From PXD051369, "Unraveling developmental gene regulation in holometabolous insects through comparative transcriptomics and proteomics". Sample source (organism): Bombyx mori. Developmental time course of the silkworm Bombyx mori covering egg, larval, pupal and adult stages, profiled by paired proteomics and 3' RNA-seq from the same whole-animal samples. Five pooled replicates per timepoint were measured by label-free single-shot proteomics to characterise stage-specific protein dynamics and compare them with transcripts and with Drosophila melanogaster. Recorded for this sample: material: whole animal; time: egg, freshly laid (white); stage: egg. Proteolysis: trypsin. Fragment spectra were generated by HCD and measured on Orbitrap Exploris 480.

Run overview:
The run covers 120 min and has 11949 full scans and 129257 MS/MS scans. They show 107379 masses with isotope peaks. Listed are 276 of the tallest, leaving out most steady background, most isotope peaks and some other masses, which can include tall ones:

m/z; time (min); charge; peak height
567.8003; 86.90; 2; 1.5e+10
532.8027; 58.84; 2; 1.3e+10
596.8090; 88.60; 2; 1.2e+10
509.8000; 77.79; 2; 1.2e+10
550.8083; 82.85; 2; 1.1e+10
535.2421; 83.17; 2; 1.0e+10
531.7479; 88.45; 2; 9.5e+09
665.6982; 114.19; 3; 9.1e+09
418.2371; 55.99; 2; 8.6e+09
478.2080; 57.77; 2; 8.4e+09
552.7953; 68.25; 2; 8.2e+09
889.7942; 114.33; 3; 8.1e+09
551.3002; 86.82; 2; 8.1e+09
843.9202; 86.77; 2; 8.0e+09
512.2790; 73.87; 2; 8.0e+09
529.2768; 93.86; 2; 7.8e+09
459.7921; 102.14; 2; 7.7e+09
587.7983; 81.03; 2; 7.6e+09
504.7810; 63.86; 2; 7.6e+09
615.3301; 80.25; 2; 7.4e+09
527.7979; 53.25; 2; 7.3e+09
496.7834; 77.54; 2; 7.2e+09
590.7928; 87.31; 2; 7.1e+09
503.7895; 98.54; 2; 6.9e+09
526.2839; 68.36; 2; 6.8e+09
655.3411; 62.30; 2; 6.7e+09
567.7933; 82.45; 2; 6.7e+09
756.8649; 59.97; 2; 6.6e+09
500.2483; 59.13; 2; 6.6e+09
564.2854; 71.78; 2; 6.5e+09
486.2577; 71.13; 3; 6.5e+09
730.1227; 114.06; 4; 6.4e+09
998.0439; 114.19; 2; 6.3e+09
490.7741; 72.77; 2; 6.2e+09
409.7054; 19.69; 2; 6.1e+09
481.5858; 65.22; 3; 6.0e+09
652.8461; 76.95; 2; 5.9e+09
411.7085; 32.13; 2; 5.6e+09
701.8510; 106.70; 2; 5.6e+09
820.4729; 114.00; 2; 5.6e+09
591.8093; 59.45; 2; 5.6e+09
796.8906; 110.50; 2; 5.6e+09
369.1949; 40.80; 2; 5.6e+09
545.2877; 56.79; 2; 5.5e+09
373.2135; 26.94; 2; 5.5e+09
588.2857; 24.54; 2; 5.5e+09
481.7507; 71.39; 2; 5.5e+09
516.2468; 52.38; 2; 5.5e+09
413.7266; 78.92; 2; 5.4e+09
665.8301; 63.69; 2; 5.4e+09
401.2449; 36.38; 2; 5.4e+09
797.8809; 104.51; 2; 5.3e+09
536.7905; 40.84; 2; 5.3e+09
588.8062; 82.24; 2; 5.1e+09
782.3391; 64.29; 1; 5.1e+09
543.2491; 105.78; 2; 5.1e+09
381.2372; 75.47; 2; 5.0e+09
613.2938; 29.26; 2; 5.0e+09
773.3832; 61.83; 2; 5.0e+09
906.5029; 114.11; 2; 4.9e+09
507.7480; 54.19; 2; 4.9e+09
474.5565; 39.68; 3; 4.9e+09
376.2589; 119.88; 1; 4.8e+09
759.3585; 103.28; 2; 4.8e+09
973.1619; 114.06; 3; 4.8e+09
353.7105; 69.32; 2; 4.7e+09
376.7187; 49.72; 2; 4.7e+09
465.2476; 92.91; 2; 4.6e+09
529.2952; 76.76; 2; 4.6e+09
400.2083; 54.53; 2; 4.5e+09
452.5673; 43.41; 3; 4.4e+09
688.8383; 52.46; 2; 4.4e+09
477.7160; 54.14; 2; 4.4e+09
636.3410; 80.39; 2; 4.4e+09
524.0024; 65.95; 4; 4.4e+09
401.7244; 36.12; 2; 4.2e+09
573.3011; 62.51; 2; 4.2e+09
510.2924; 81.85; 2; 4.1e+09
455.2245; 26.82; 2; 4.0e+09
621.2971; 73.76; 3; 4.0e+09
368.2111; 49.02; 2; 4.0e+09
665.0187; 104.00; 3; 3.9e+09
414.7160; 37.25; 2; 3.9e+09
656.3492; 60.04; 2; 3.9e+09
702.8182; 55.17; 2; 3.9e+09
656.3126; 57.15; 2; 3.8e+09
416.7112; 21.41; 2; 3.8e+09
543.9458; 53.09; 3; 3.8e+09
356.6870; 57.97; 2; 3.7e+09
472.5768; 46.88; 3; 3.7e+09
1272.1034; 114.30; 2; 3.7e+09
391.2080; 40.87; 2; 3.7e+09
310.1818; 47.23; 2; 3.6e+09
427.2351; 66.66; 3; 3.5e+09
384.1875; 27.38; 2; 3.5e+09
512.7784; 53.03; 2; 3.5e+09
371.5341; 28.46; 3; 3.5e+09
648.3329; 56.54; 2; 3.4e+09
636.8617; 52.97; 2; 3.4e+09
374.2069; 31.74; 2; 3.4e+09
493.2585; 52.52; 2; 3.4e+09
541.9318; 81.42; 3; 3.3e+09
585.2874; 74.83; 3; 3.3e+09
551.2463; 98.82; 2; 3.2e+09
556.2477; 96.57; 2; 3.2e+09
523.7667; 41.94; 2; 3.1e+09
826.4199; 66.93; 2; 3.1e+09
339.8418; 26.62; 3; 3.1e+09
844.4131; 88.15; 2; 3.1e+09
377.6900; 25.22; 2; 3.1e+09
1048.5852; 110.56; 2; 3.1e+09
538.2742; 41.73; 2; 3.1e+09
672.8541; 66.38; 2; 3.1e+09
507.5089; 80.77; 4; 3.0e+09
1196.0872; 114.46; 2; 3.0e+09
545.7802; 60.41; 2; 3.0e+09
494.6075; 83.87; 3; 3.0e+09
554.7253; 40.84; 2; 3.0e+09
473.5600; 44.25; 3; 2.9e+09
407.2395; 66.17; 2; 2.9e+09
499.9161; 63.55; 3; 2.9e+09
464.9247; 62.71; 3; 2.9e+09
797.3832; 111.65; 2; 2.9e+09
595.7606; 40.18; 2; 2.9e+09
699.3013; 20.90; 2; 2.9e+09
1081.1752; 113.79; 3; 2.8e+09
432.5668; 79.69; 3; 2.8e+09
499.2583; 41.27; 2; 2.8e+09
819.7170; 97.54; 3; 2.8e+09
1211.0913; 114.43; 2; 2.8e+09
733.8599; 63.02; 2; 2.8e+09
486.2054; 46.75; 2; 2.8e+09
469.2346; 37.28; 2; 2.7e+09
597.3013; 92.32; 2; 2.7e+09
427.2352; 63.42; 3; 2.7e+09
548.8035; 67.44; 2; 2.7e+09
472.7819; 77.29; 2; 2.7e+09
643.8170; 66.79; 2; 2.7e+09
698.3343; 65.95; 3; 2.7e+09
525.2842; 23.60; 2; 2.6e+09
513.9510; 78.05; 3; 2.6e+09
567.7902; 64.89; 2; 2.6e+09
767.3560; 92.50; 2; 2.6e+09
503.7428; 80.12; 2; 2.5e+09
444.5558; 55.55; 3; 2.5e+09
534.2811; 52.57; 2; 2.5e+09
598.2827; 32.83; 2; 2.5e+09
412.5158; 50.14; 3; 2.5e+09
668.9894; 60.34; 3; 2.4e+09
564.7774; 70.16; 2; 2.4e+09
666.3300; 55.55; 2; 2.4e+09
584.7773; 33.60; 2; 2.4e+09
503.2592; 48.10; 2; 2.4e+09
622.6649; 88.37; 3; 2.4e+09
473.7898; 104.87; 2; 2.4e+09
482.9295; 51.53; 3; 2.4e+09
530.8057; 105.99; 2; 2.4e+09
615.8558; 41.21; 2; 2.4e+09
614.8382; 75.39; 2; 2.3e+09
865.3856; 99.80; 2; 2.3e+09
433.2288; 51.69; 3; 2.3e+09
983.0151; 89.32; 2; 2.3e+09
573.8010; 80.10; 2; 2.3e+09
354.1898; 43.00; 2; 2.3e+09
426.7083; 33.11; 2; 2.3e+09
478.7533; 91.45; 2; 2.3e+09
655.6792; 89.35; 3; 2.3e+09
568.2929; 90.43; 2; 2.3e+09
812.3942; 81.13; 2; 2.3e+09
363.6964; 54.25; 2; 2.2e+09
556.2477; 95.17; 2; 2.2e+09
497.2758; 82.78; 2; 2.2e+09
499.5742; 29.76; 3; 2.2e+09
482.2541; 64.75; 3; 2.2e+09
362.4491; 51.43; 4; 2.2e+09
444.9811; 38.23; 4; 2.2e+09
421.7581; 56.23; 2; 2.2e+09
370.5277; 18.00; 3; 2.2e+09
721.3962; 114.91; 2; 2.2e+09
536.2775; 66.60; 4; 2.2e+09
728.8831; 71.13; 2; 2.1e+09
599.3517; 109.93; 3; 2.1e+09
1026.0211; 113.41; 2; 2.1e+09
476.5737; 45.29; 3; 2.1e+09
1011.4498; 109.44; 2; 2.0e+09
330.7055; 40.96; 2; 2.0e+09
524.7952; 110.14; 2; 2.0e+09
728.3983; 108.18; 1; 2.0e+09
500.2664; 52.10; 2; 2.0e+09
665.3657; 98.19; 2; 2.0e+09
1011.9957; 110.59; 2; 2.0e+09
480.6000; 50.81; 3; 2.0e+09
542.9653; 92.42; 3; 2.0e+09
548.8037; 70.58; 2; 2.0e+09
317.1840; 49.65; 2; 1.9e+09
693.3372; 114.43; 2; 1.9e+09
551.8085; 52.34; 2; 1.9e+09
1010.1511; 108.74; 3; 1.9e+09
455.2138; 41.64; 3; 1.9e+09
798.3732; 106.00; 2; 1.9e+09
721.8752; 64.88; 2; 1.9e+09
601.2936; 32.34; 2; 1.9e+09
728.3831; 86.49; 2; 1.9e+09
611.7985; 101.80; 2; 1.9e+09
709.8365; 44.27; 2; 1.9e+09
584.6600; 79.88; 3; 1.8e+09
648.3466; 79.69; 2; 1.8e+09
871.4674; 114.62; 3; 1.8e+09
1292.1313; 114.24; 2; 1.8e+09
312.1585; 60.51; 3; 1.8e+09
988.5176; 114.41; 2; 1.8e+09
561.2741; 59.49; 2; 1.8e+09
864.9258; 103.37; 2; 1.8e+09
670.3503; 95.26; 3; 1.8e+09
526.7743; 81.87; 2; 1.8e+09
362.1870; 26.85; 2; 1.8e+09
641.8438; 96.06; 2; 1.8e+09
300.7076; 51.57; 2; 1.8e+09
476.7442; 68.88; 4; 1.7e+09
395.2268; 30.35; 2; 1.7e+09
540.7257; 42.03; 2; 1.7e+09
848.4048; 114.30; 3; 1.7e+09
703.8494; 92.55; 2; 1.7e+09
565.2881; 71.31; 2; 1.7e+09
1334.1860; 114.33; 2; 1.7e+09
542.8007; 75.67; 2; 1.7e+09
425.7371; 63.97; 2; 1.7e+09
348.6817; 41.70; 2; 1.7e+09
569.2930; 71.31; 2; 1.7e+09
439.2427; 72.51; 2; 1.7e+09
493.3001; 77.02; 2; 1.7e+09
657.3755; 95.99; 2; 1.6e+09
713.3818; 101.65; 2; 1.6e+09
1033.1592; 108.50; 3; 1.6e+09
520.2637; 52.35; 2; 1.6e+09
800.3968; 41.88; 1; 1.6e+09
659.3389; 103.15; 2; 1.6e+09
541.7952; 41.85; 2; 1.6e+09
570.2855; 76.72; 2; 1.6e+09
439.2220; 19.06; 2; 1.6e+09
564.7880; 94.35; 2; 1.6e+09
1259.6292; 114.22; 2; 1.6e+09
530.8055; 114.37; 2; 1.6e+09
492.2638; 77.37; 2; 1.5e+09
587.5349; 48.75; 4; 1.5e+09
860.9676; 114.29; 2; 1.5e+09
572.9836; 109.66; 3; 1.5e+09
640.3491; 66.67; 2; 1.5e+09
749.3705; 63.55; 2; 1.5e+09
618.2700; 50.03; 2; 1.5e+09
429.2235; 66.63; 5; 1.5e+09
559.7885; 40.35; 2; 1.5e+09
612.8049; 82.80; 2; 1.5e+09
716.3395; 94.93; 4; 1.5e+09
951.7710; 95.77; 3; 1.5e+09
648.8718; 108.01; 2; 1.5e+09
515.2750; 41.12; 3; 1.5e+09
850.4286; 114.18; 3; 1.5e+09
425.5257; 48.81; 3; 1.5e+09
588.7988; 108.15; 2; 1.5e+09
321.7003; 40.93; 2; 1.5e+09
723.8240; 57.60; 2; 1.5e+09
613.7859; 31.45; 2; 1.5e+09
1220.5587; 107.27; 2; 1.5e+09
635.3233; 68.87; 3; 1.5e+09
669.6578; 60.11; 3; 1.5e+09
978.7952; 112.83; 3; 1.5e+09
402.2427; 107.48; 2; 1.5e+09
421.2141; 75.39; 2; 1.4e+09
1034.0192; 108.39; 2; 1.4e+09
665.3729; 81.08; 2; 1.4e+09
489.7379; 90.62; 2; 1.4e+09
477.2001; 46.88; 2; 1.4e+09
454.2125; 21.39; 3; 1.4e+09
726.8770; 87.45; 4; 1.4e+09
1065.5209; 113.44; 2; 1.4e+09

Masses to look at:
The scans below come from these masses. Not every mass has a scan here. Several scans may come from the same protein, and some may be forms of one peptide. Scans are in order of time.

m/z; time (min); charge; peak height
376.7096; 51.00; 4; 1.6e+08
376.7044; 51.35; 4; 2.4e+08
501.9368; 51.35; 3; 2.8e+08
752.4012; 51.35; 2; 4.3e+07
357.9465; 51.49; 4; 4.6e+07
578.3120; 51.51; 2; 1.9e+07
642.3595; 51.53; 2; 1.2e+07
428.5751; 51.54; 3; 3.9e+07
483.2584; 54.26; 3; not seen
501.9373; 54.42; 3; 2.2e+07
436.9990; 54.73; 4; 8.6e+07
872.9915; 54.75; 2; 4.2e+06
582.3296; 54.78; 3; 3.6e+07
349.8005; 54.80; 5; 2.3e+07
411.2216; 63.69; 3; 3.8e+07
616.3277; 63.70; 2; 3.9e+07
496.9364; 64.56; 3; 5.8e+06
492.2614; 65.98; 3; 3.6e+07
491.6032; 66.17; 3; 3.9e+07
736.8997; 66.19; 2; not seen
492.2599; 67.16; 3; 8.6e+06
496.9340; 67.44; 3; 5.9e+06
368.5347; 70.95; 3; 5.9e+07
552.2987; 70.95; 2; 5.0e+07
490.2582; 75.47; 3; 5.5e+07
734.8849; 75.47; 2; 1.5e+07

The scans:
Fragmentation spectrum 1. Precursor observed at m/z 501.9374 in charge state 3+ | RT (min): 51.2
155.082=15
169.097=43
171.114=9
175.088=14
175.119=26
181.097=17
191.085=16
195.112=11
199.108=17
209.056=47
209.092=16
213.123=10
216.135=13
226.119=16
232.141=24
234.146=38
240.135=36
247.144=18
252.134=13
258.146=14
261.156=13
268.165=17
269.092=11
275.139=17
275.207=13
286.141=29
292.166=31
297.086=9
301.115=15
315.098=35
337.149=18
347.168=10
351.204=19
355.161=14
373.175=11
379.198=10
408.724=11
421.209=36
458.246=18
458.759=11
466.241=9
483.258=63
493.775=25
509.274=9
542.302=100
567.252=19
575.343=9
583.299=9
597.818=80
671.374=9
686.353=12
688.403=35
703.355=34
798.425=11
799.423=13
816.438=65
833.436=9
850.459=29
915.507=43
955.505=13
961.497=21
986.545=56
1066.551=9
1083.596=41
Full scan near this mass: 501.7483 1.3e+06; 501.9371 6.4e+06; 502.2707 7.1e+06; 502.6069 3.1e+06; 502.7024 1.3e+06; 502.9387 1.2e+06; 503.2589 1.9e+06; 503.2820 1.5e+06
Matches: {"YKEPAVIH[Carbamidomethyl]FQSK": "90%"}
Marked peaks: 169.097 (int. PA), 171.114 (int. AV), 216.135 (y2-H2O), 234.146 (y2), 240.135 (int. KE-H2O), 258.146 (int. KE), 268.165 (int. PAV), 275.139 (b2-NH3), 292.166 (b2), 408.724 (y6^2), 421.209 (b3), 493.775 (y8^2), 509.274 (y4), 542.302 (y9^2), 583.299 (int. IH[Carbamidomethyl]FQ), 597.818 (y10-H2O^2), 703.355 (y5), 798.425 (y6-H2O), 816.438 (y6), 915.507 (y7), 986.545 (y8), 1083.596 (y9)

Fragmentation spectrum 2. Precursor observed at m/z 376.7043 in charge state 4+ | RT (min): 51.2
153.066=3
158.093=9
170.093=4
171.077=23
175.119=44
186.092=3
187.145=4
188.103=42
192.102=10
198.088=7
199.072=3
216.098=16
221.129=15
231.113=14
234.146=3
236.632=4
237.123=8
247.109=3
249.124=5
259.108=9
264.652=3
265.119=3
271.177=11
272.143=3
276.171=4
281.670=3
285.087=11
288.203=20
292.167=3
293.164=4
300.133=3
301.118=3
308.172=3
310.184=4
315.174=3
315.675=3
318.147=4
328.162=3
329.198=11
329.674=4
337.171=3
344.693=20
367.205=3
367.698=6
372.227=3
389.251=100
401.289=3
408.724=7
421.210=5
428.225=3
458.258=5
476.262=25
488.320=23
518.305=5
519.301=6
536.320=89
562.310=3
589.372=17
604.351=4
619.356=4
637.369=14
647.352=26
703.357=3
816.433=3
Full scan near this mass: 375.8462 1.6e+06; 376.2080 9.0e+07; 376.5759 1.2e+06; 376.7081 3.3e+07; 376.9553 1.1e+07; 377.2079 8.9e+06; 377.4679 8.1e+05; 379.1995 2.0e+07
Matches: {"YKEPAVIH[Carbamidomethyl]FQSK": "40%", "other": "60%"}
Marked peaks: 234.146 (y2), 292.167 (b2), 408.724 (y6^2), 421.210 (b3), 458.258 (y7^2), 703.357 (y5), 816.433 (y6)

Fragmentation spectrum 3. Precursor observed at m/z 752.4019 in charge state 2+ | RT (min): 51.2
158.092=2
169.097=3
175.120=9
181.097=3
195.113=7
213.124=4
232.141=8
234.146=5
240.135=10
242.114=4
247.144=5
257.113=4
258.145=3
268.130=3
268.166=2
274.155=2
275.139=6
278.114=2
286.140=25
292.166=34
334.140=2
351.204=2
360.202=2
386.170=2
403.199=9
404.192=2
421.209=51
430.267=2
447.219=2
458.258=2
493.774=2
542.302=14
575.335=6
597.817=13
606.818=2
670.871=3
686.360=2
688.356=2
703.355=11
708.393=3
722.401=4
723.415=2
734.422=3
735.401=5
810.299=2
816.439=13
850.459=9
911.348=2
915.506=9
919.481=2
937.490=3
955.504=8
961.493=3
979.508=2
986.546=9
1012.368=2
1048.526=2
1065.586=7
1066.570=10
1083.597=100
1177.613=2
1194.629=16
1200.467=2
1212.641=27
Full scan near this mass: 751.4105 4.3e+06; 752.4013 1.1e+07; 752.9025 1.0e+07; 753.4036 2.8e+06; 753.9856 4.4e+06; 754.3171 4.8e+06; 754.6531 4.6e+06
The same neutral mass as scan 1, in a different charge state and at about the same time. Recurring here: that scan's y2, y5, y6, y7, y8, y8^2, y9 and y9^2.
Matches: {"YKEPAVIH[Carbamidomethyl]FQSK": "70%", "other": "30%"}
Marked peaks: 169.097 (int. PA), 234.146 (y2), 240.135 (int. KE-H2O), 258.145 (int. KE), 268.166 (int. PAV), 274.155 (b2-H2O), 275.139 (b2-NH3), 292.166 (b2), 403.199 (b3-H2O), 421.209 (b3), 458.258 (y7^2), 493.774 (y8^2), 542.302 (y9^2), 575.335 (int. PAVIH[Carbamidomethyl]), 597.817 (y10-H2O^2), 606.818 (y10^2), 670.871 (y11^2), 703.355 (y5), 722.401 (int. PAVIH[Carbamidomethyl]F), 816.439 (y6), 915.506 (y7), 986.546 (y8), 1065.586 (y9-H2O), 1066.570 (y9-NH3), 1083.597 (y9), 1194.629 (y10-H2O), 1212.641 (y10)

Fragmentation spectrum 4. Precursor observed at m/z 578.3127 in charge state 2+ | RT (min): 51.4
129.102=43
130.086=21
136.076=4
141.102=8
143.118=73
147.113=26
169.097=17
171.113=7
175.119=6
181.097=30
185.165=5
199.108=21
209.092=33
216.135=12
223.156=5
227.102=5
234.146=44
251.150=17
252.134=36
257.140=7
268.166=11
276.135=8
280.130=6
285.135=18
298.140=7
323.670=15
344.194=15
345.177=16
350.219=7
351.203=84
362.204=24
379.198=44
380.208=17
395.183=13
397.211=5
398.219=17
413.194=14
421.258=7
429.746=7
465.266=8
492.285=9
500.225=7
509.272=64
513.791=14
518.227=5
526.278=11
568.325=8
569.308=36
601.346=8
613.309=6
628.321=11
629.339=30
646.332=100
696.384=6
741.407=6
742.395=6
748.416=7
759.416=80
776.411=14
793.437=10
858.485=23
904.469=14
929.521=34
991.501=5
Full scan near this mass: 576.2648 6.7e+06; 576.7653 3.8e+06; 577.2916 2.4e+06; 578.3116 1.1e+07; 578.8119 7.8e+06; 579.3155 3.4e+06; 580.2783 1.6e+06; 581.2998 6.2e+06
Matches: {"EPAVIHFQSK": "99%"}
Marked peaks: 129.102 (y1-H2O), 130.086 (y1-NH3), 141.102 (int. PA-CO), 143.118 (int. AV-CO), 147.113 (y1), 169.097 (int. PA), 171.113 (int. AV), 199.108 (a2), 209.092 (b2-H2O), 216.135 (y2-H2O), 223.156 (int. IH-CO), 227.102 (b2), 234.146 (y2), 251.150 (int. IH), 257.140 (int. HF-CO), 268.166 (int. PAV), 276.135 (int. FQ), 280.130 (b3-H2O), 285.135 (int. HF), 298.140 (b3), 323.670 (y5^2), 344.194 (y3-H2O), 345.177 (y3-NH3), 350.219 (int. VIH), 362.204 (y3), 379.198 (b4-H2O), 380.208 (y6^2), 397.211 (b4), 398.219 (int. IHF), 413.194 (int. HFQ), 421.258 (int. AVIH), 429.746 (y7^2), 465.266 (y8^2), 492.285 (b5-H2O), 500.225 (int. HFQS), 509.272 (y4), 513.791 (y9^2), 526.278 (int. IHFQ), 569.308 (prec-H2O^2), 628.321 (y5-H2O), 629.339 (b6-H2O), 646.332 (y5), 741.407 (y6-H2O), 742.395 (y6-NH3), 759.416 (y6), 776.411 (b7-H2O), 858.485 (y7), 904.469 (b8-H2O), 929.521 (y8), 991.501 (b9-H2O)

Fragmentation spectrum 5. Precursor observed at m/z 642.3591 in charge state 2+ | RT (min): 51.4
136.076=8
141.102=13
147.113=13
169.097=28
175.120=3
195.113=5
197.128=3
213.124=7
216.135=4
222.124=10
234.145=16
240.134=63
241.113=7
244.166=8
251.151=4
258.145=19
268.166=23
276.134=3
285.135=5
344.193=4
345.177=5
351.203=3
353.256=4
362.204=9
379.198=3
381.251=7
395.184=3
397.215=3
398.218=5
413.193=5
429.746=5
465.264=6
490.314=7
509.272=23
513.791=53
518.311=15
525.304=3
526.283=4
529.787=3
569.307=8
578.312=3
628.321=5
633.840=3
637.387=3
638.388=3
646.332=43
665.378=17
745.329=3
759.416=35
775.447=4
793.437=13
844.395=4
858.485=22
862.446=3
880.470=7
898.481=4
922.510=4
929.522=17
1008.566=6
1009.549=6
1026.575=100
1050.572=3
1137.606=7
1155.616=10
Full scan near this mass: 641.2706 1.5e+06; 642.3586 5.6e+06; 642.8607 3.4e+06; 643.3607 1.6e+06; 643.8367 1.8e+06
Compared with scan 4, this peptide measures about 128.09 Da heavier. Recurring here: that scan's y4, y5, y6, y7, y7^2, y8, y8^2 and y9^2. Moved by the same mass: scan 4's b4 to 525.304 (b5 here).
Matches: {"KEPAVIHFQSK": "99%"}
Marked peaks: 141.102 (int. PA-CO), 147.113 (y1), 169.097 (int. PA), 216.135 (y2-H2O), 234.145 (y2), 240.134 (b2-H2O), 251.151 (int. IH), 258.145 (b2), 268.166 (int. PAV), 276.134 (int. FQ), 285.135 (int. HF), 344.193 (y3-H2O), 345.177 (y3-NH3), 362.204 (y3), 381.251 (int. PAVI), 398.218 (int. IHF), 413.193 (int. HFQ), 429.746 (y7^2), 465.264 (y8^2), 509.272 (y4), 513.791 (y9^2), 518.311 (int. PAVIH), 525.304 (b5), 569.307 (b10^2), 578.312 (y10^2), 628.321 (y5-H2O), 633.840 (prec-NH3^2), 638.388 (b6), 646.332 (y5), 665.378 (int. PAVIHF), 759.416 (y6), 775.447 (b7), 858.485 (y7), 922.510 (b8), 929.522 (y8), 1008.566 (y9-H2O), 1009.549 (y9-NH3), 1026.575 (y9), 1050.572 (b9), 1137.606 (b10), 1155.616 (y10)

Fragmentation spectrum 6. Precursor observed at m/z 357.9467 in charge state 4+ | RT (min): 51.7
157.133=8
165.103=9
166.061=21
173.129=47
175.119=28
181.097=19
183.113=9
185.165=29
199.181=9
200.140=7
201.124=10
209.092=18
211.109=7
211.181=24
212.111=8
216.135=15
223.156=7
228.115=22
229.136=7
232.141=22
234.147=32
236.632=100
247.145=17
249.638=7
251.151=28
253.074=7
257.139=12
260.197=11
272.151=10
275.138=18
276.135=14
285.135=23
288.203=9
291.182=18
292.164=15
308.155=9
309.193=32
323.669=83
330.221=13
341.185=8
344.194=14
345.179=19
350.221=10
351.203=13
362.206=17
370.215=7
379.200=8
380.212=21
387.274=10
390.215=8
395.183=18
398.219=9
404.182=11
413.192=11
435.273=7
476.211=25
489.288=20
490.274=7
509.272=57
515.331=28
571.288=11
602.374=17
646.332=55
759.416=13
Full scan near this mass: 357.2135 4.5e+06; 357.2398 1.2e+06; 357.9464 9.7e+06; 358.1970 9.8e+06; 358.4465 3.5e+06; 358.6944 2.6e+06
Relative to scan 1, this peptide measures about 75.03 Da lighter. Recurring here: that scan's b2, y2 and y4.
Matches: {"YKE[Dehydrated]PAVIHFQSK": "70%", "other": "30%"}
Marked peaks: 216.135 (y2-H2O), 234.147 (y2), 275.138 (b2-NH3), 292.164 (b2), 323.669 (y5^2), 344.194 (y3-H2O), 345.179 (y3-NH3), 350.221 (int. VIH), 362.206 (y3), 379.200 (int. E[Dehydrated]PAV), 380.212 (y6^2), 398.219 (int. IHF), 413.192 (int. HFQ), 509.272 (y4), 571.288 (b5), 646.332 (y5), 759.416 (y6)

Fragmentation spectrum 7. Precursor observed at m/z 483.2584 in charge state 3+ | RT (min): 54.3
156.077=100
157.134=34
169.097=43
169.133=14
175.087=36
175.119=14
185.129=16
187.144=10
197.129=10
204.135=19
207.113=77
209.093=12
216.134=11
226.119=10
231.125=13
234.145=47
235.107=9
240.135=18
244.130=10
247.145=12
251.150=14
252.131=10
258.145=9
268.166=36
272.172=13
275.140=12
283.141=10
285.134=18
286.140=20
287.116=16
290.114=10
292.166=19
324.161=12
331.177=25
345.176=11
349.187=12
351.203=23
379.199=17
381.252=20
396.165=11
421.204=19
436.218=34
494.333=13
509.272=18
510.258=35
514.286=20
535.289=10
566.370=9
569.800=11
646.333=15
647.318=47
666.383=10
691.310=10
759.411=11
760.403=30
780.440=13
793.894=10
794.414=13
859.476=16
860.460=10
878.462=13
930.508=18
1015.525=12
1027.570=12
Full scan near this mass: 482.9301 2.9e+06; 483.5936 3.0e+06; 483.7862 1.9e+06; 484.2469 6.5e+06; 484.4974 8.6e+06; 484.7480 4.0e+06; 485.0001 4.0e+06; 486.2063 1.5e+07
Compared with scan 1, the neutral mass is about 56.04 Da lighter. The peaks in common include that scan's b2, b3 and y2. Moved by the same mass: scan 1's y5 to 647.318, y6 to 760.403, y7 to 859.476, y8 to 930.508, y9 to 1027.570.
Matches: {"YKEPAVIHFQ[Deamidated]SK": "98%"}
Marked peaks: 216.134 (y2-H2O), 234.145 (y2), 268.166 (int. PAV), 275.140 (b2-NH3), 292.166 (b2), 324.161 (y5^2), 345.176 (y3-H2O), 381.252 (int. PAVI), 421.204 (b3), 510.258 (y4), 514.286 (y9^2), 569.800 (y10-H2O^2), 647.318 (y5), 760.403 (y6), 859.476 (y7), 930.508 (y8), 1027.570 (y9)

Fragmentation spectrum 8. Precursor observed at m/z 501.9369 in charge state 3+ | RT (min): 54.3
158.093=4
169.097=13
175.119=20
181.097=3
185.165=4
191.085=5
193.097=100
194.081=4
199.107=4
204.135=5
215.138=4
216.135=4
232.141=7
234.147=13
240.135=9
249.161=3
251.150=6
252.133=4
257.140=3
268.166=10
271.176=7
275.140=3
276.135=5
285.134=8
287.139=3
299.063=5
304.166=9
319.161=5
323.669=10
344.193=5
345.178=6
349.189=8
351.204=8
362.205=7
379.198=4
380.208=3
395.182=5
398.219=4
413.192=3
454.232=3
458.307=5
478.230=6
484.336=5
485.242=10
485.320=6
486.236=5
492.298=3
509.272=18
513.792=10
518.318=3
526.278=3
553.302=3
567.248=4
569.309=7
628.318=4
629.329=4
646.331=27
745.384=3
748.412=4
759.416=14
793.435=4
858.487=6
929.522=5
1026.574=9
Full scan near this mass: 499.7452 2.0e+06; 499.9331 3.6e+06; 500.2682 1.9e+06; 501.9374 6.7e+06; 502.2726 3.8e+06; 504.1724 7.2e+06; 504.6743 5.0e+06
Matches: {"YK[Carbamidomethyl]EPAVIHFQSK": "45%", "[Carbamidomethyl]-YKEPAVIHFQSK": "30%", "other": "25%"}
Localization is not certain.
Marked peaks under the best match: 216.135 (y2-H2O), 234.147 (y2), 268.166 (int. PAV), 323.669 (b5^2), 344.193 (y3-H2O), 345.178 (y3-NH3), 349.189 (b2), 362.205 (y3), 380.208 (y6^2), 398.219 (int. IHF), 413.192 (int. HFQ), 478.230 (b3), 509.272 (y4), 513.792 (y9^2), 526.278 (int. IHFQ), 569.309 (y10-H2O^2), 628.318 (b5-H2O), 646.331 (b5), 745.384 (b6), 759.416 (y6), 929.522 (y8), 1026.574 (y9)

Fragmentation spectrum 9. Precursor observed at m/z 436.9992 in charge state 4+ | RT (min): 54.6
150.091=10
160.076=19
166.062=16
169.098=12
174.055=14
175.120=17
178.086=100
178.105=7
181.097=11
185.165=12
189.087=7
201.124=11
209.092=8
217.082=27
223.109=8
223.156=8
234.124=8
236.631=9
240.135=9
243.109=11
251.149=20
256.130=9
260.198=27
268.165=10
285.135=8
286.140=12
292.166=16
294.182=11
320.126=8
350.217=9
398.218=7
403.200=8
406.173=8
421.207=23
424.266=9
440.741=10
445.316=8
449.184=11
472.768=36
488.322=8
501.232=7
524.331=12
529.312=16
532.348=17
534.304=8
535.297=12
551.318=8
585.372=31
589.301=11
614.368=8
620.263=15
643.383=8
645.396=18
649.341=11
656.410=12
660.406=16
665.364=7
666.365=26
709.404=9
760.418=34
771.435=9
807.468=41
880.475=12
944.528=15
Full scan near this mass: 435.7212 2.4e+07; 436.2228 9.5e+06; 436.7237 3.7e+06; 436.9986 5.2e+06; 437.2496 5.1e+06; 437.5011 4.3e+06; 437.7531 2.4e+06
Compared with scan 1, the neutral mass is about 241.18 Da heavier. Shared peaks include that scan's b2 and b3. Shifted by that mass, divided by the ion's charge: scan 1's y5 to 944.528 (y7 here), y6^2 to 529.312 (y8^2 here), y8^2 to 614.368 (y10^2 here).
Matches: {"YKEPAVIHFQSK[Carbamidomethyl]LK": "75%", "other": "25%"}
Marked peaks: 223.156 (y3^2), 260.198 (y2), 268.165 (int. PAV), 292.166 (b2), 350.217 (int. VIH), 398.218 (int. IHF), 403.200 (b3-H2O), 421.207 (b3), 445.316 (y3), 472.768 (y7^2), 501.232 (b4-NH3), 529.312 (y8^2), 532.348 (y4), 589.301 (b5), 614.368 (y10^2), 643.383 (y5-NH3), 660.406 (y5), 807.468 (y6), 944.528 (y7)

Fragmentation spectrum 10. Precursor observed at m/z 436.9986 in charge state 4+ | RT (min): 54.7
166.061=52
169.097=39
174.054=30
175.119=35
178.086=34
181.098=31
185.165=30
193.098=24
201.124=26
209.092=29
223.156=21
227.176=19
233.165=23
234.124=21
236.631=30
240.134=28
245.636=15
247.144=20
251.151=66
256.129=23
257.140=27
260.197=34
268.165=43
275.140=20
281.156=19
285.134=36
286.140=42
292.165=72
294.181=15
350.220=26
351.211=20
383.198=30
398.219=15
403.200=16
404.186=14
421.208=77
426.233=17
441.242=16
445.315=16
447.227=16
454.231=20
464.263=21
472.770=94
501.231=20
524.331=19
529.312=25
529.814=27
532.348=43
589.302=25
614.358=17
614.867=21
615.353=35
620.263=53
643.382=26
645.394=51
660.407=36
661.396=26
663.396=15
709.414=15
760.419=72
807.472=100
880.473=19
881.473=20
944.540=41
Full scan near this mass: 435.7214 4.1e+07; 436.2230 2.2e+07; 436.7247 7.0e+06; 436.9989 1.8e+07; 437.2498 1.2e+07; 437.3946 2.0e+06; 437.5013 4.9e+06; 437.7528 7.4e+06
Relative to scan 1, the neutral mass is about 241.17 Da heavier. Recurring here: that scan's b2 and b3. Shifted by that mass, divided by the ion's charge: scan 1's y5 to 944.540 (y7 here), y6^2 to 529.312 (y8^2 here), y8^2 to 614.358 (y10^2 here).
Matches: {"YKEPAVIHFQSK[Carbamidomethyl]LK": "90%"}
Marked peaks: 260.197 (y2), 268.165 (int. PAV), 275.140 (b2-NH3), 292.165 (b2), 350.220 (int. VIH), 398.219 (int. IHF), 403.200 (b3-H2O), 404.186 (b3-NH3), 421.208 (b3), 426.233 (int. KEPA), 445.315 (y3), 464.263 (y7-NH3^2), 472.770 (y7^2), 501.231 (b4-NH3), 529.312 (y8^2), 529.814 (y8^2 iso1), 532.348 (y4), 589.302 (b5), 614.358 (y10^2), 643.382 (y5-NH3), 660.407 (y5), 807.472 (y6), 944.540 (y7)

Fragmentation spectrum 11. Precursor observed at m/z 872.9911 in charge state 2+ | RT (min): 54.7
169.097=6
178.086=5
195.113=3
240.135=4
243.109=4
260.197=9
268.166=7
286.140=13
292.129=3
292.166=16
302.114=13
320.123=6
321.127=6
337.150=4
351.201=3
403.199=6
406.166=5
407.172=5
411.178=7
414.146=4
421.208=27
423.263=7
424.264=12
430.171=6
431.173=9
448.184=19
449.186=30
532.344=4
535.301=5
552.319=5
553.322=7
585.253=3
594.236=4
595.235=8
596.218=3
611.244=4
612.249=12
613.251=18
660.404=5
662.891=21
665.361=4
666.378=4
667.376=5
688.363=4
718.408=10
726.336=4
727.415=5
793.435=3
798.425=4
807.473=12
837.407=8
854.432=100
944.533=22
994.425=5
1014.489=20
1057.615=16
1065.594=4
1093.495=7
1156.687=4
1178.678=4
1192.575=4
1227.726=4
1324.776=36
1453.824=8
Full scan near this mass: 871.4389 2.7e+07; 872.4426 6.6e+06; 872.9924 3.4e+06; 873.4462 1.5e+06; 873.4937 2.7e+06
Same neutral mass as scan 10, at another charge and at about the same time. Recurring here: scan 10's b2, b3, y2, y4, y5, y6 and y7.
Matches: {"YKEPAVIHFQSK[Carbamidomethyl]LK": "75%", "other": "25%"}
Marked peaks: 260.197 (y2), 268.166 (int. PAV), 292.166 (b2), 403.199 (b3-H2O), 421.208 (b3), 532.344 (y4), 660.404 (y5), 662.891 (y11^2), 688.363 (b6), 718.408 (y12-H2O^2), 727.415 (y12^2), 807.473 (y6), 944.533 (y7), 1057.615 (y8), 1156.687 (y9), 1227.726 (y10), 1324.776 (y11), 1453.824 (y12)

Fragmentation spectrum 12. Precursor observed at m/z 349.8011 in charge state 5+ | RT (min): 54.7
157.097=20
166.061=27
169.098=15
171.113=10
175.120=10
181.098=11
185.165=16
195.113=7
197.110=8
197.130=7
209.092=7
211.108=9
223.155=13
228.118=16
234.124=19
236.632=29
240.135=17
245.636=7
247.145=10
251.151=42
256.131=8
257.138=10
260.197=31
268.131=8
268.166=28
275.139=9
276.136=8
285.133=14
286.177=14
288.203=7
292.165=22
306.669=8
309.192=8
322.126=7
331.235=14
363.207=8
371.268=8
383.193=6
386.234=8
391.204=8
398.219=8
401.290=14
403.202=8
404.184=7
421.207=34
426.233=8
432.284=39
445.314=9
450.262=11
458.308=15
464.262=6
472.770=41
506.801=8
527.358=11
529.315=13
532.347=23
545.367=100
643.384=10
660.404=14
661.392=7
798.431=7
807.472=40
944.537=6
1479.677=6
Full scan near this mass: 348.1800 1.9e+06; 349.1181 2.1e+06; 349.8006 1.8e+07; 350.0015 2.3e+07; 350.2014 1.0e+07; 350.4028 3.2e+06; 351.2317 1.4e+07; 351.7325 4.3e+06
Same neutral mass as scan 10, in a different charge state and at about the same time. Shared peaks include scan 10's y2, y3, y4, y5, y6, y7, y7^2 and y8^2.
Matches: {"YKEPAVIHFQSK[Carbamidomethyl]LK": "90%"}
Marked peaks: 211.108 (b3^2), 260.197 (y2), 268.166 (int. PAV), 275.139 (b2-NH3), 292.165 (b2), 386.234 (y9^3), 398.219 (int. IHF), 403.202 (b3-H2O), 404.184 (b3-NH3), 421.207 (b3), 426.233 (int. KEPA), 445.314 (y3), 464.262 (y7-NH3^2), 472.770 (y7^2), 529.315 (y8^2), 532.347 (y4), 643.384 (y5-NH3), 660.404 (y5), 807.472 (y6), 944.537 (y7)

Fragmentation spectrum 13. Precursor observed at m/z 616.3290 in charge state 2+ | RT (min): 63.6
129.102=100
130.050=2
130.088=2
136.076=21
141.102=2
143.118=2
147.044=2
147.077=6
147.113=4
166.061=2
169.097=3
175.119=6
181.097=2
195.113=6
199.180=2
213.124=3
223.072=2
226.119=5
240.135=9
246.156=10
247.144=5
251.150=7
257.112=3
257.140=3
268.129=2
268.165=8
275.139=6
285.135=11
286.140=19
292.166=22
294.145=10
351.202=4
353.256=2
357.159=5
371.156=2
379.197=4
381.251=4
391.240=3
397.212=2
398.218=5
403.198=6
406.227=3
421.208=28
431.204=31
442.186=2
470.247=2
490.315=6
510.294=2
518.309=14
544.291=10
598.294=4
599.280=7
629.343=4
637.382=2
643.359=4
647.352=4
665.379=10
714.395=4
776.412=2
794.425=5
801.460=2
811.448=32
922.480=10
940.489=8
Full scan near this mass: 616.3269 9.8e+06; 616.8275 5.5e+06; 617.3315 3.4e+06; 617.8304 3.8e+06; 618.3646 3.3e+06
Against scan 1, the neutral mass is about 272.15 Da lighter. The peaks in common include scan 1's b2 and b3. Shifted by that mass: scan 1's y5 to 431.204 (y3 here), y6 to 544.291 (y4 here), y7 to 643.359 (y5 here), y8 to 714.395 (y6 here), y9 to 811.448 (y7 here).
Matches: {"YKEPAVIHFQ": "99%"}
Marked peaks: 130.050 (y1-NH3), 136.076 (Imm-Y), 141.102 (int. PA-CO), 147.077 (y1), 169.097 (int. PA), 251.150 (int. IH), 257.140 (int. HF-CO), 268.165 (int. PAV), 275.139 (b2-NH3), 285.135 (int. HF), 292.166 (b2), 294.145 (y2), 381.251 (int. PAVI), 397.212 (int. EPAV), 398.218 (int. IHF), 403.198 (b3-H2O), 406.227 (y7^2), 421.208 (b3), 431.204 (y3), 518.309 (int. PAVIH), 544.291 (y4), 643.359 (y5), 665.379 (int. PAVIHF), 714.395 (y6), 794.425 (y7-NH3), 811.448 (y7), 922.480 (y8-H2O), 940.489 (y8)

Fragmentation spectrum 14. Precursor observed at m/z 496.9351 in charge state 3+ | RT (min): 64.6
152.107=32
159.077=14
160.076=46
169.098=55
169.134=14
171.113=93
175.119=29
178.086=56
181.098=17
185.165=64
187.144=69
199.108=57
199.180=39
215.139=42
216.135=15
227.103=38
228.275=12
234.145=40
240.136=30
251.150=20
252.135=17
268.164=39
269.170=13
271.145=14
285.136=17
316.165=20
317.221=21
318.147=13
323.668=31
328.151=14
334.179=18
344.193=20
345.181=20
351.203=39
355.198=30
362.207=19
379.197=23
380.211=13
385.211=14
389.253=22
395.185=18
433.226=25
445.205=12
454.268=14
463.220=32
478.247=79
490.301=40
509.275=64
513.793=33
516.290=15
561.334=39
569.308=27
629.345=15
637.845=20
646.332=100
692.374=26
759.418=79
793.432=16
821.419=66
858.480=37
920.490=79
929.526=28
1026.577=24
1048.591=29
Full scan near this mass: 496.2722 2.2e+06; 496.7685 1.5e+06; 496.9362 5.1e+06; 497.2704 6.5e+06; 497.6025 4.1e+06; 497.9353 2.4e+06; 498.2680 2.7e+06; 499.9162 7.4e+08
Relative to scan 5, this peptide measures about 205.08 Da heavier. Shared peaks include that scan's y3, y4, y5, y6, y7, y8, y9 and y9^2. Shifted by that mass: that scan's b2 to 463.220 (b3 here).
Matches: {"[Acetyl]-YKEPAVIHFQSK": "70%", "YK[Acetyl]EPAVIHFQSK": "20%"}
Localization is not certain.
Marked peaks under the best match: 159.077 (b2-NH3^2), 178.086 (a1), 216.135 (y2-H2O), 234.145 (y2), 316.165 (b2-H2O), 323.668 (y5^2), 334.179 (b2), 344.193 (y3-H2O), 345.181 (y3-NH3), 355.198 (int. KEP), 362.207 (y3), 380.211 (y6^2), 445.205 (b3-H2O), 463.220 (b3), 509.275 (y4), 513.793 (y9^2), 569.308 (y10-H2O^2), 646.332 (y5), 759.418 (y6), 858.480 (y7), 929.526 (y8), 1026.577 (y9)

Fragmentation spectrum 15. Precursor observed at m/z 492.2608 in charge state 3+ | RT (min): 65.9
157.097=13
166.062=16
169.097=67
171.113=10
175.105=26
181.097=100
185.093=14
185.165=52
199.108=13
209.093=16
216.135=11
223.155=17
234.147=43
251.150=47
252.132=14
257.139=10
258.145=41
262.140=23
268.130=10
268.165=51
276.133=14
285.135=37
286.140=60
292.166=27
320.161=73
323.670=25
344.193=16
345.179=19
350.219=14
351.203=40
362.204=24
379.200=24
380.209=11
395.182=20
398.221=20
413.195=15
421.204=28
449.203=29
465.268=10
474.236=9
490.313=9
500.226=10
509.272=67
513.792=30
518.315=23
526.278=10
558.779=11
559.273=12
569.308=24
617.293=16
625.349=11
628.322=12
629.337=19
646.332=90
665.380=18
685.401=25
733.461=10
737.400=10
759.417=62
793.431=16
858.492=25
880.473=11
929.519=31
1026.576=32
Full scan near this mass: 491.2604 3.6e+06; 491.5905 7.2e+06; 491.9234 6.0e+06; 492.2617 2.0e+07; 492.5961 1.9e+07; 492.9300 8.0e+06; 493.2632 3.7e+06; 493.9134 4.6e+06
Relative to scan 5, the neutral mass is about 191.06 Da heavier. The peaks in common include that scan's y4, y5, y6, y7, y8, y8^2, y9 and y9^2. Moved by the same mass: that scan's b2 to 449.203 (b3 here).
Matches: {"YK[Formyl]EPAVIHFQSK": "80%", "[Formyl]-YKEPAVIHFQSK": "10%"}
Localization is not certain.
Marked peaks under the best match: 169.097 (int. PA), 171.113 (int. AV), 216.135 (y2-H2O), 223.155 (int. IH-CO), 234.147 (y2), 251.150 (int. IH), 257.139 (int. HF-CO), 258.145 (int. K[Formyl]E-CO), 268.130 (int. K[Formyl]E-H2O), 268.165 (int. PAV), 276.133 (int. FQ), 285.135 (int. HF), 286.140 (int. K[Formyl]E), 292.166 (a2), 320.161 (b2), 323.670 (y5^2), 344.193 (y3-H2O), 345.179 (y3-NH3), 350.219 (int. VIH), 362.204 (y3), 380.209 (y6^2), 398.221 (int. IHF), 413.195 (int. HFQ), 421.204 (a3), 449.203 (b3), 465.268 (y8^2), 500.226 (int. HFQS), 509.272 (y4), 513.792 (y9^2), 526.278 (int. IHFQ), 569.308 (y10-H2O^2), 617.293 (b5), 628.322 (y5-H2O), 646.332 (y5), 665.380 (int. PAVIHF), 759.417 (y6), 858.492 (y7), 929.519 (y8), 1026.576 (y9)

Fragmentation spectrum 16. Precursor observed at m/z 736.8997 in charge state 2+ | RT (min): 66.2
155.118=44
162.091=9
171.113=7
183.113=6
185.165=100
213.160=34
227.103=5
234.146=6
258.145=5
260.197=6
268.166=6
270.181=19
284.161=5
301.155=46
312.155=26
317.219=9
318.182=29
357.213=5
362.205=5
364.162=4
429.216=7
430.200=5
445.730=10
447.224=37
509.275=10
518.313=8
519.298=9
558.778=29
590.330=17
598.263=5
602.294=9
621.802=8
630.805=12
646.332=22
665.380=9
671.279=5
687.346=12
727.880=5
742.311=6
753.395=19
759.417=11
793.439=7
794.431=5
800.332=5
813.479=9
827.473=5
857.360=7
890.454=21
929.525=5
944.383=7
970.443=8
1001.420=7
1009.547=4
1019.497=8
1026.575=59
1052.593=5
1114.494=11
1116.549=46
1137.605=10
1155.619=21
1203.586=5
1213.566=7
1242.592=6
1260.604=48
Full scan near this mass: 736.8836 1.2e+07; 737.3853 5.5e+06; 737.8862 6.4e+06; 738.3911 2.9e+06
Compared with scan 5, this peptide measures about 189.08 Da heavier. Shared peaks include scan 5's y2, y3, y4, y5, y6, y8, y9 and y10. Shifted by that mass: scan 5's b2 to 447.224 (b3 here), b6 to 827.473 (b7 here).
Matches: {"[Delta:H(2)C(2)]-YKEPAVIHFQSK": "80%", "other": "20%"}
Marked peaks: 162.091 (a1), 234.146 (y2), 268.166 (int. PAV), 301.155 (b2-NH3), 318.182 (b2), 362.205 (y3), 429.216 (b3-H2O), 430.200 (b3-NH3), 447.224 (b3), 509.275 (y4), 518.313 (int. PAVIH), 646.332 (y5), 665.380 (int. PAVIHF), 759.417 (y6), 827.473 (b7), 929.525 (y8), 1009.547 (y9-NH3), 1026.575 (y9), 1137.605 (y10-H2O), 1155.619 (y10)

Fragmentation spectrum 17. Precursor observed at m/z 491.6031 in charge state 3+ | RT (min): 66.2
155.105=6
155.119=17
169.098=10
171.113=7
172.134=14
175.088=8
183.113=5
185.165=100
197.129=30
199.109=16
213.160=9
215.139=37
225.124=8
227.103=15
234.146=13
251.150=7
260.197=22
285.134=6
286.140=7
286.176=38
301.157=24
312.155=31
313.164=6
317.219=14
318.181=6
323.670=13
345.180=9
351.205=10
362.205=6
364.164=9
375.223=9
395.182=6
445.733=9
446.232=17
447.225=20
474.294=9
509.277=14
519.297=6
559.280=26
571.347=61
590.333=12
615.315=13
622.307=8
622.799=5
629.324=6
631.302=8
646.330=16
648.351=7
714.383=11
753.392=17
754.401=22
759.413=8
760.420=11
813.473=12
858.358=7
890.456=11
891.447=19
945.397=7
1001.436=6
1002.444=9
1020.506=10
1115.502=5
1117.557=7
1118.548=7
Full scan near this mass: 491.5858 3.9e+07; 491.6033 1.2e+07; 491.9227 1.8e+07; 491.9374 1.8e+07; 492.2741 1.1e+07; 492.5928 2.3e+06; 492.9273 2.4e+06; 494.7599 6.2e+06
Against scan 5, this peptide measures about 189.08 Da heavier. The peaks in common include that scan's y2, y3, y4, y5 and y6. Moved by the same mass: scan 5's b2 to 447.225 (b3 here), b5 to 714.383 (b6 here).
Matches: {"[Delta:H(2)C(2)]-YKEPAVIHFQSK": "85%", "other": "15%"}
Marked peaks: 234.146 (y2), 301.157 (b2-NH3), 318.181 (b2), 323.670 (y5^2), 345.180 (y3-NH3), 362.205 (y3), 447.225 (b3), 509.277 (y4), 615.315 (b5), 646.330 (y5), 714.383 (b6), 759.413 (y6)

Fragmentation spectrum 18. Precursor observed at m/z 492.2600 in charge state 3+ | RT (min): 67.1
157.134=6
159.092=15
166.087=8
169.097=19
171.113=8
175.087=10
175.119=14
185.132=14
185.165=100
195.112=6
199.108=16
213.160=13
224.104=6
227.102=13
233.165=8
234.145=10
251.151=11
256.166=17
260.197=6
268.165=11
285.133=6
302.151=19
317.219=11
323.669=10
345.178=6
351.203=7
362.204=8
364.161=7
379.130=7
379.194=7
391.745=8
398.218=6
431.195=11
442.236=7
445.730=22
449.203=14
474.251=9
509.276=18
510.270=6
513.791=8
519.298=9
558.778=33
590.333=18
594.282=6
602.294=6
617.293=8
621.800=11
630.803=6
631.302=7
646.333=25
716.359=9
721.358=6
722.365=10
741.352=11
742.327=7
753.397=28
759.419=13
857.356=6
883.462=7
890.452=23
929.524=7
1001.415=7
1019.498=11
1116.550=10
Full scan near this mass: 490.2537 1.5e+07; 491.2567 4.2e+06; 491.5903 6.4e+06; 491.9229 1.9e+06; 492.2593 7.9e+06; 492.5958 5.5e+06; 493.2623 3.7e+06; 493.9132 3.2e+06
Compared with scan 17, the neutral mass is about 1.97 Da heavier. Recurring here: that scan's y2, y3, y4, y5, y5^2 and y6. Moved by the same mass: that scan's b3 to 449.203, b5 to 617.293, b6 to 716.359.
Matches: {"[Formyl]-YKEPAVIHFQSK": "65%", "YK[Formyl]EPAVIHFQSK": "20%", "other": "15%"}
Localization is not certain.
Marked peaks under the best match: 234.145 (y2), 268.165 (int. PAV), 302.151 (b2-H2O), 323.669 (y5^2), 345.178 (y3-NH3), 362.204 (y3), 398.218 (int. IHF), 431.195 (b3-H2O), 449.203 (b3), 509.276 (y4), 513.791 (y9^2), 617.293 (b5), 646.333 (y5), 716.359 (b6), 759.419 (y6), 929.524 (y8)

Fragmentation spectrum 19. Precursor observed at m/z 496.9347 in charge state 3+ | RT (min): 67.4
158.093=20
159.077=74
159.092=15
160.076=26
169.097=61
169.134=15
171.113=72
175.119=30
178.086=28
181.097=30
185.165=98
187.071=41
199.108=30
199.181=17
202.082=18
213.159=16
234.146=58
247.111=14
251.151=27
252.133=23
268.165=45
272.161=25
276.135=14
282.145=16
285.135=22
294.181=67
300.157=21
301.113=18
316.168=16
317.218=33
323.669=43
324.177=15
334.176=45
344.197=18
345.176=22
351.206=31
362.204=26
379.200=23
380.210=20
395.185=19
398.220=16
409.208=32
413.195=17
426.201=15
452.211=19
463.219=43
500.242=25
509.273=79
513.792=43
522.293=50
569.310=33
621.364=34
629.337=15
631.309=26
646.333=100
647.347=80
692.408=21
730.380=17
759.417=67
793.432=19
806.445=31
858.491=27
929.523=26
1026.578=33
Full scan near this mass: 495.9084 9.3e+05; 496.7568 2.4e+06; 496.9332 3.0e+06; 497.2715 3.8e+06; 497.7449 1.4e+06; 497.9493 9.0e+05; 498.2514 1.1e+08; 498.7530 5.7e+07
Against scan 17, this peptide measures about 15.99 Da heavier. The peaks in common include that scan's y2, y3, y4, y5, y5^2 and y6. Moved by the same mass: that scan's b2 to 334.176, b3 to 463.219, b5 to 631.309, b6 to 730.380.
Matches: {"[Acetyl]-YKEPAVIHFQSK": "80%", "YK[Acetyl]EPAVIHFQSK": "5%"}
Localization is not certain.
Marked peaks under the best match: 159.077 (b2-NH3^2), 178.086 (a1), 234.146 (y2), 268.165 (int. PAV), 316.168 (b2-H2O), 323.669 (y5^2), 334.176 (b2), 344.197 (y3-H2O), 345.176 (y3-NH3), 362.204 (y3), 380.210 (y6^2), 398.220 (int. IHF), 413.195 (int. HFQ), 463.219 (b3), 509.273 (y4), 513.792 (y9^2), 569.310 (y10-H2O^2), 631.309 (b5), 646.333 (y5), 730.380 (b6), 759.417 (y6), 858.491 (y7), 929.523 (y8), 1026.578 (y9)

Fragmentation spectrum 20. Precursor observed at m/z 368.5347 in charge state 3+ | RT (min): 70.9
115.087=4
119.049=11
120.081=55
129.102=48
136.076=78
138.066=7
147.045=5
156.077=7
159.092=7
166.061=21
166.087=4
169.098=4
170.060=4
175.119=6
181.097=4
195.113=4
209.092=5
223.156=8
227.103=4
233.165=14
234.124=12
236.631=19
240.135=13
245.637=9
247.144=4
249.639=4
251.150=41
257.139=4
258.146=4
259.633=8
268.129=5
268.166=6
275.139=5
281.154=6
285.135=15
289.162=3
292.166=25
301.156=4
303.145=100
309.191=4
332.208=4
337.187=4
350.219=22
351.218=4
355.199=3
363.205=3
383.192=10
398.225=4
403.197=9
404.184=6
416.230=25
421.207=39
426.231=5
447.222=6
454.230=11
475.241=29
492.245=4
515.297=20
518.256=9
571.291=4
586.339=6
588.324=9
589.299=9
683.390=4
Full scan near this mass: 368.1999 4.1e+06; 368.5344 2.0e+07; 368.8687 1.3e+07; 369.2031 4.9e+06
Against scan 13, this peptide measures about 128.06 Da lighter. Shared peaks include that scan's b2 and b3. Moved by the same mass: that scan's y2 to 166.087 (y1 here), y3 to 303.145 (y2 here), y4 to 416.230 (y3 here), y5 to 515.297 (y4 here), y6 to 586.339 (y5 here).
Matches: {"YKEPAVIHF": "99%"}
Marked peaks: 120.081 (Imm-F), 136.076 (Imm-Y), 166.087 (y1), 169.098 (int. PA), 209.092 (int. EP-H2O), 223.156 (int. IH-CO), 227.103 (int. EP), 240.135 (int. KE-H2O), 251.150 (int. IH), 258.146 (int. KE), 259.633 (b4^2), 268.166 (int. PAV), 275.139 (b2-NH3), 285.135 (y2-H2O), 292.166 (b2), 303.145 (y2), 337.187 (int. KEP-H2O), 350.219 (int. VIH), 355.199 (int. KEP), 403.197 (b3-H2O), 404.184 (b3-NH3), 416.230 (y3), 421.207 (b3), 515.297 (y4), 518.256 (b4), 571.291 (b5-H2O), 586.339 (y5), 589.299 (b5), 683.390 (y6)

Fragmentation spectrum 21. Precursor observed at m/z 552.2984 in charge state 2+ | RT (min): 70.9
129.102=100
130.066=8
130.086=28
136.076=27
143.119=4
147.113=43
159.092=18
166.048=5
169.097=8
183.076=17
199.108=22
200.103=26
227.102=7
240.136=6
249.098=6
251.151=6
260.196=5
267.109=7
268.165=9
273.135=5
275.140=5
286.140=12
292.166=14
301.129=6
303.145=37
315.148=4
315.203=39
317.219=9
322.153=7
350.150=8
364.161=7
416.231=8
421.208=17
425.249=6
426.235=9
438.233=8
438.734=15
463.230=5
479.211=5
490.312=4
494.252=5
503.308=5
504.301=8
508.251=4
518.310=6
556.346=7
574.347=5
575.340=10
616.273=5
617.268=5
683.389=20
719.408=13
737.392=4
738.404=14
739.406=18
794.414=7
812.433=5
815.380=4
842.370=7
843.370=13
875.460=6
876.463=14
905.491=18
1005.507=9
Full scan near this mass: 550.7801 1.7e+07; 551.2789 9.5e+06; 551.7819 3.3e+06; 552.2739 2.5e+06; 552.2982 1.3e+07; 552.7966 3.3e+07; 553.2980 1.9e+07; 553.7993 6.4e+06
Same neutral mass as scan 20, in a different charge state and at about the same time. The peaks in common include scan 20's b2, b3, y2, y3 and y6.
Matches: {"YKEPAVIHF": "95%"}
Marked peaks: 136.076 (Imm-Y), 275.140 (b2-NH3), 292.166 (b2), 303.145 (y2), 416.231 (y3), 421.208 (b3), 683.389 (y6), 794.414 (y7-H2O), 812.433 (y7)

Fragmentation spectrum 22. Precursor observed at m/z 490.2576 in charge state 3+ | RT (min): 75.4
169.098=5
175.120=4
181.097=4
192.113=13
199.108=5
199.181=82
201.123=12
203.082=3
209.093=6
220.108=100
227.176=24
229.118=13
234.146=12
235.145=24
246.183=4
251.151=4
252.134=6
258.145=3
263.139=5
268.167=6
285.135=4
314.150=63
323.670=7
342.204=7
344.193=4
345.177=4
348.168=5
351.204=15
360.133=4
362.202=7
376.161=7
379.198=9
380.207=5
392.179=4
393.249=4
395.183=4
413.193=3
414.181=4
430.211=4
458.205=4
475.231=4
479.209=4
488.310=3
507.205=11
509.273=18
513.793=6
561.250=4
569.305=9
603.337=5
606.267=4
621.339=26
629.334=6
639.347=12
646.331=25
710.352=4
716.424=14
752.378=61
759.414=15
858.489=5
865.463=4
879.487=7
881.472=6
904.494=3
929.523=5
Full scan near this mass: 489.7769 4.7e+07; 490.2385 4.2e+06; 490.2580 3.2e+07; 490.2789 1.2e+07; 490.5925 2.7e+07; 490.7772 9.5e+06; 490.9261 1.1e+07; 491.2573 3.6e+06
Relative to scan 17, this peptide measures about 4.04 Da lighter. Shared peaks include scan 17's y2, y3, y4, y5, y5^2 and y6. Shifted by that mass: that scan's b6 to 710.352.
Matches: {"YKEPAVIHFQSK plus a sodium ion in place of a proton (+21.982 Da), site not determined": "90%"}
Marked peaks: 234.146 (y2), 323.670 (y5^2), 344.193 (y3-H2O), 345.177 (y3-NH3), 362.202 (y3), 380.207 (y6^2), 509.273 (y4), 513.793 (y9^2), 646.331 (y5), 710.352 (b6), 759.414 (y6), 858.489 (y7), 929.523 (y8)

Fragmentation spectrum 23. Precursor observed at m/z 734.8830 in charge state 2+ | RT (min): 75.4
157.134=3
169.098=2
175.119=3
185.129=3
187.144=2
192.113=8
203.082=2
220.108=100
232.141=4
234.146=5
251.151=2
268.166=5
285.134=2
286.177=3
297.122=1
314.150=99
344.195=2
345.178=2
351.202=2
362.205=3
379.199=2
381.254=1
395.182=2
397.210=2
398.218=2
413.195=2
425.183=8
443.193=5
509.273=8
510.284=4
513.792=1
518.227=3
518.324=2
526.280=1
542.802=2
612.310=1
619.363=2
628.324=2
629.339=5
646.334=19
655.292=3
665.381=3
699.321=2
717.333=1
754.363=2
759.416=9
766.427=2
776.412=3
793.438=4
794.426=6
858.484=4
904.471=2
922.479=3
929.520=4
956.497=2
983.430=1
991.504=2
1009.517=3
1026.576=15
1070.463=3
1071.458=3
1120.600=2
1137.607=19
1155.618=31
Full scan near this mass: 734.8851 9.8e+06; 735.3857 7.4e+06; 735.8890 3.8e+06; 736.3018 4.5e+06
The same neutral mass and time as scan 22, whose y2, y3, y4, y5, y6, y7, y8 and y9^2 are here too. So it is probably the same peptide, though this scan can't settle it alone.
Matches: no peptide assigned

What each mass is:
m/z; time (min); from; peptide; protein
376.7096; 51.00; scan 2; YKEPAVIH[Carbamidomethyl]FQSK (only a guess); VG, if the peptide is right
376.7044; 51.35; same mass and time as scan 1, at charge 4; YKEPAVIH[Carbamidomethyl]FQSK; VG
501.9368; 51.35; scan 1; YKEPAVIH[Carbamidomethyl]FQSK; VG
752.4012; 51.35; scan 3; YKEPAVIH[Carbamidomethyl]FQSK (uncertain); VG, if the peptide is right
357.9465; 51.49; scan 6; YKE[Dehydrated]PAVIHFQSK (uncertain); VG, if the peptide is right
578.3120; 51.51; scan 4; EPAVIHFQSK; VG
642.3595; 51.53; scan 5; KEPAVIHFQSK; VG
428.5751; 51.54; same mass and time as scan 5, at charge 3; KEPAVIHFQSK; VG
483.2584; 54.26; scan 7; YKEPAVIHFQ[Deamidated]SK; VG
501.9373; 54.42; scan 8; YK[Carbamidomethyl]EPAVIHFQSK (only a guess); VG, if the peptide is right
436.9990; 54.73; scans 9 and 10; YKEPAVIHFQSK[Carbamidomethyl]LK; VG
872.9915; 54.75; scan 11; YKEPAVIHFQSK[Carbamidomethyl]LK (uncertain); VG, if the peptide is right
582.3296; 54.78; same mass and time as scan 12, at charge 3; YKEPAVIHFQSK[Carbamidomethyl]LK; VG
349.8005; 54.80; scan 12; YKEPAVIHFQSK[Carbamidomethyl]LK; VG
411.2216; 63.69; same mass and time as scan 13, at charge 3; YKEPAVIHFQ; VG
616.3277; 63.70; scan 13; YKEPAVIHFQ; VG
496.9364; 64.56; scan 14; [Acetyl]-YKEPAVIHFQSK (site uncertain); VG
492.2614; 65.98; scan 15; YK[Formyl]EPAVIHFQSK (site uncertain); VG
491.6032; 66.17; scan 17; [Delta:H(2)C(2)]-YKEPAVIHFQSK; VG
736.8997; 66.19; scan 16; [Delta:H(2)C(2)]-YKEPAVIHFQSK (uncertain); VG, if the peptide is right
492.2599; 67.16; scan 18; [Formyl]-YKEPAVIHFQSK (site uncertain); VG
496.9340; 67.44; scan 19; [Acetyl]-YKEPAVIHFQSK (site uncertain); VG
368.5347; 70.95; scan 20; YKEPAVIHF; VG
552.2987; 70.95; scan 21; YKEPAVIHF; VG
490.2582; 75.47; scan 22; YKEPAVIHFQSK plus a sodium ion in place of a proton (+21.982 Da), site not determined; VG
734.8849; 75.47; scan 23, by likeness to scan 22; YKEPAVIHFQSK with a sodium ion in place of a proton (+21.982 Da) (unlocalised); VG

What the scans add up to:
- Scans 1, 4, 5, 7, 10, 12, 13, 14, 15, 17, 18, 19, 20, 21 and 22: 6 peptides of Vitellogenin (VG, Q27309). These scans cover residues 947-960 of its 1782 residues. Scans 2, 3, 6, 8, 9, 11 and 16 may belong here too.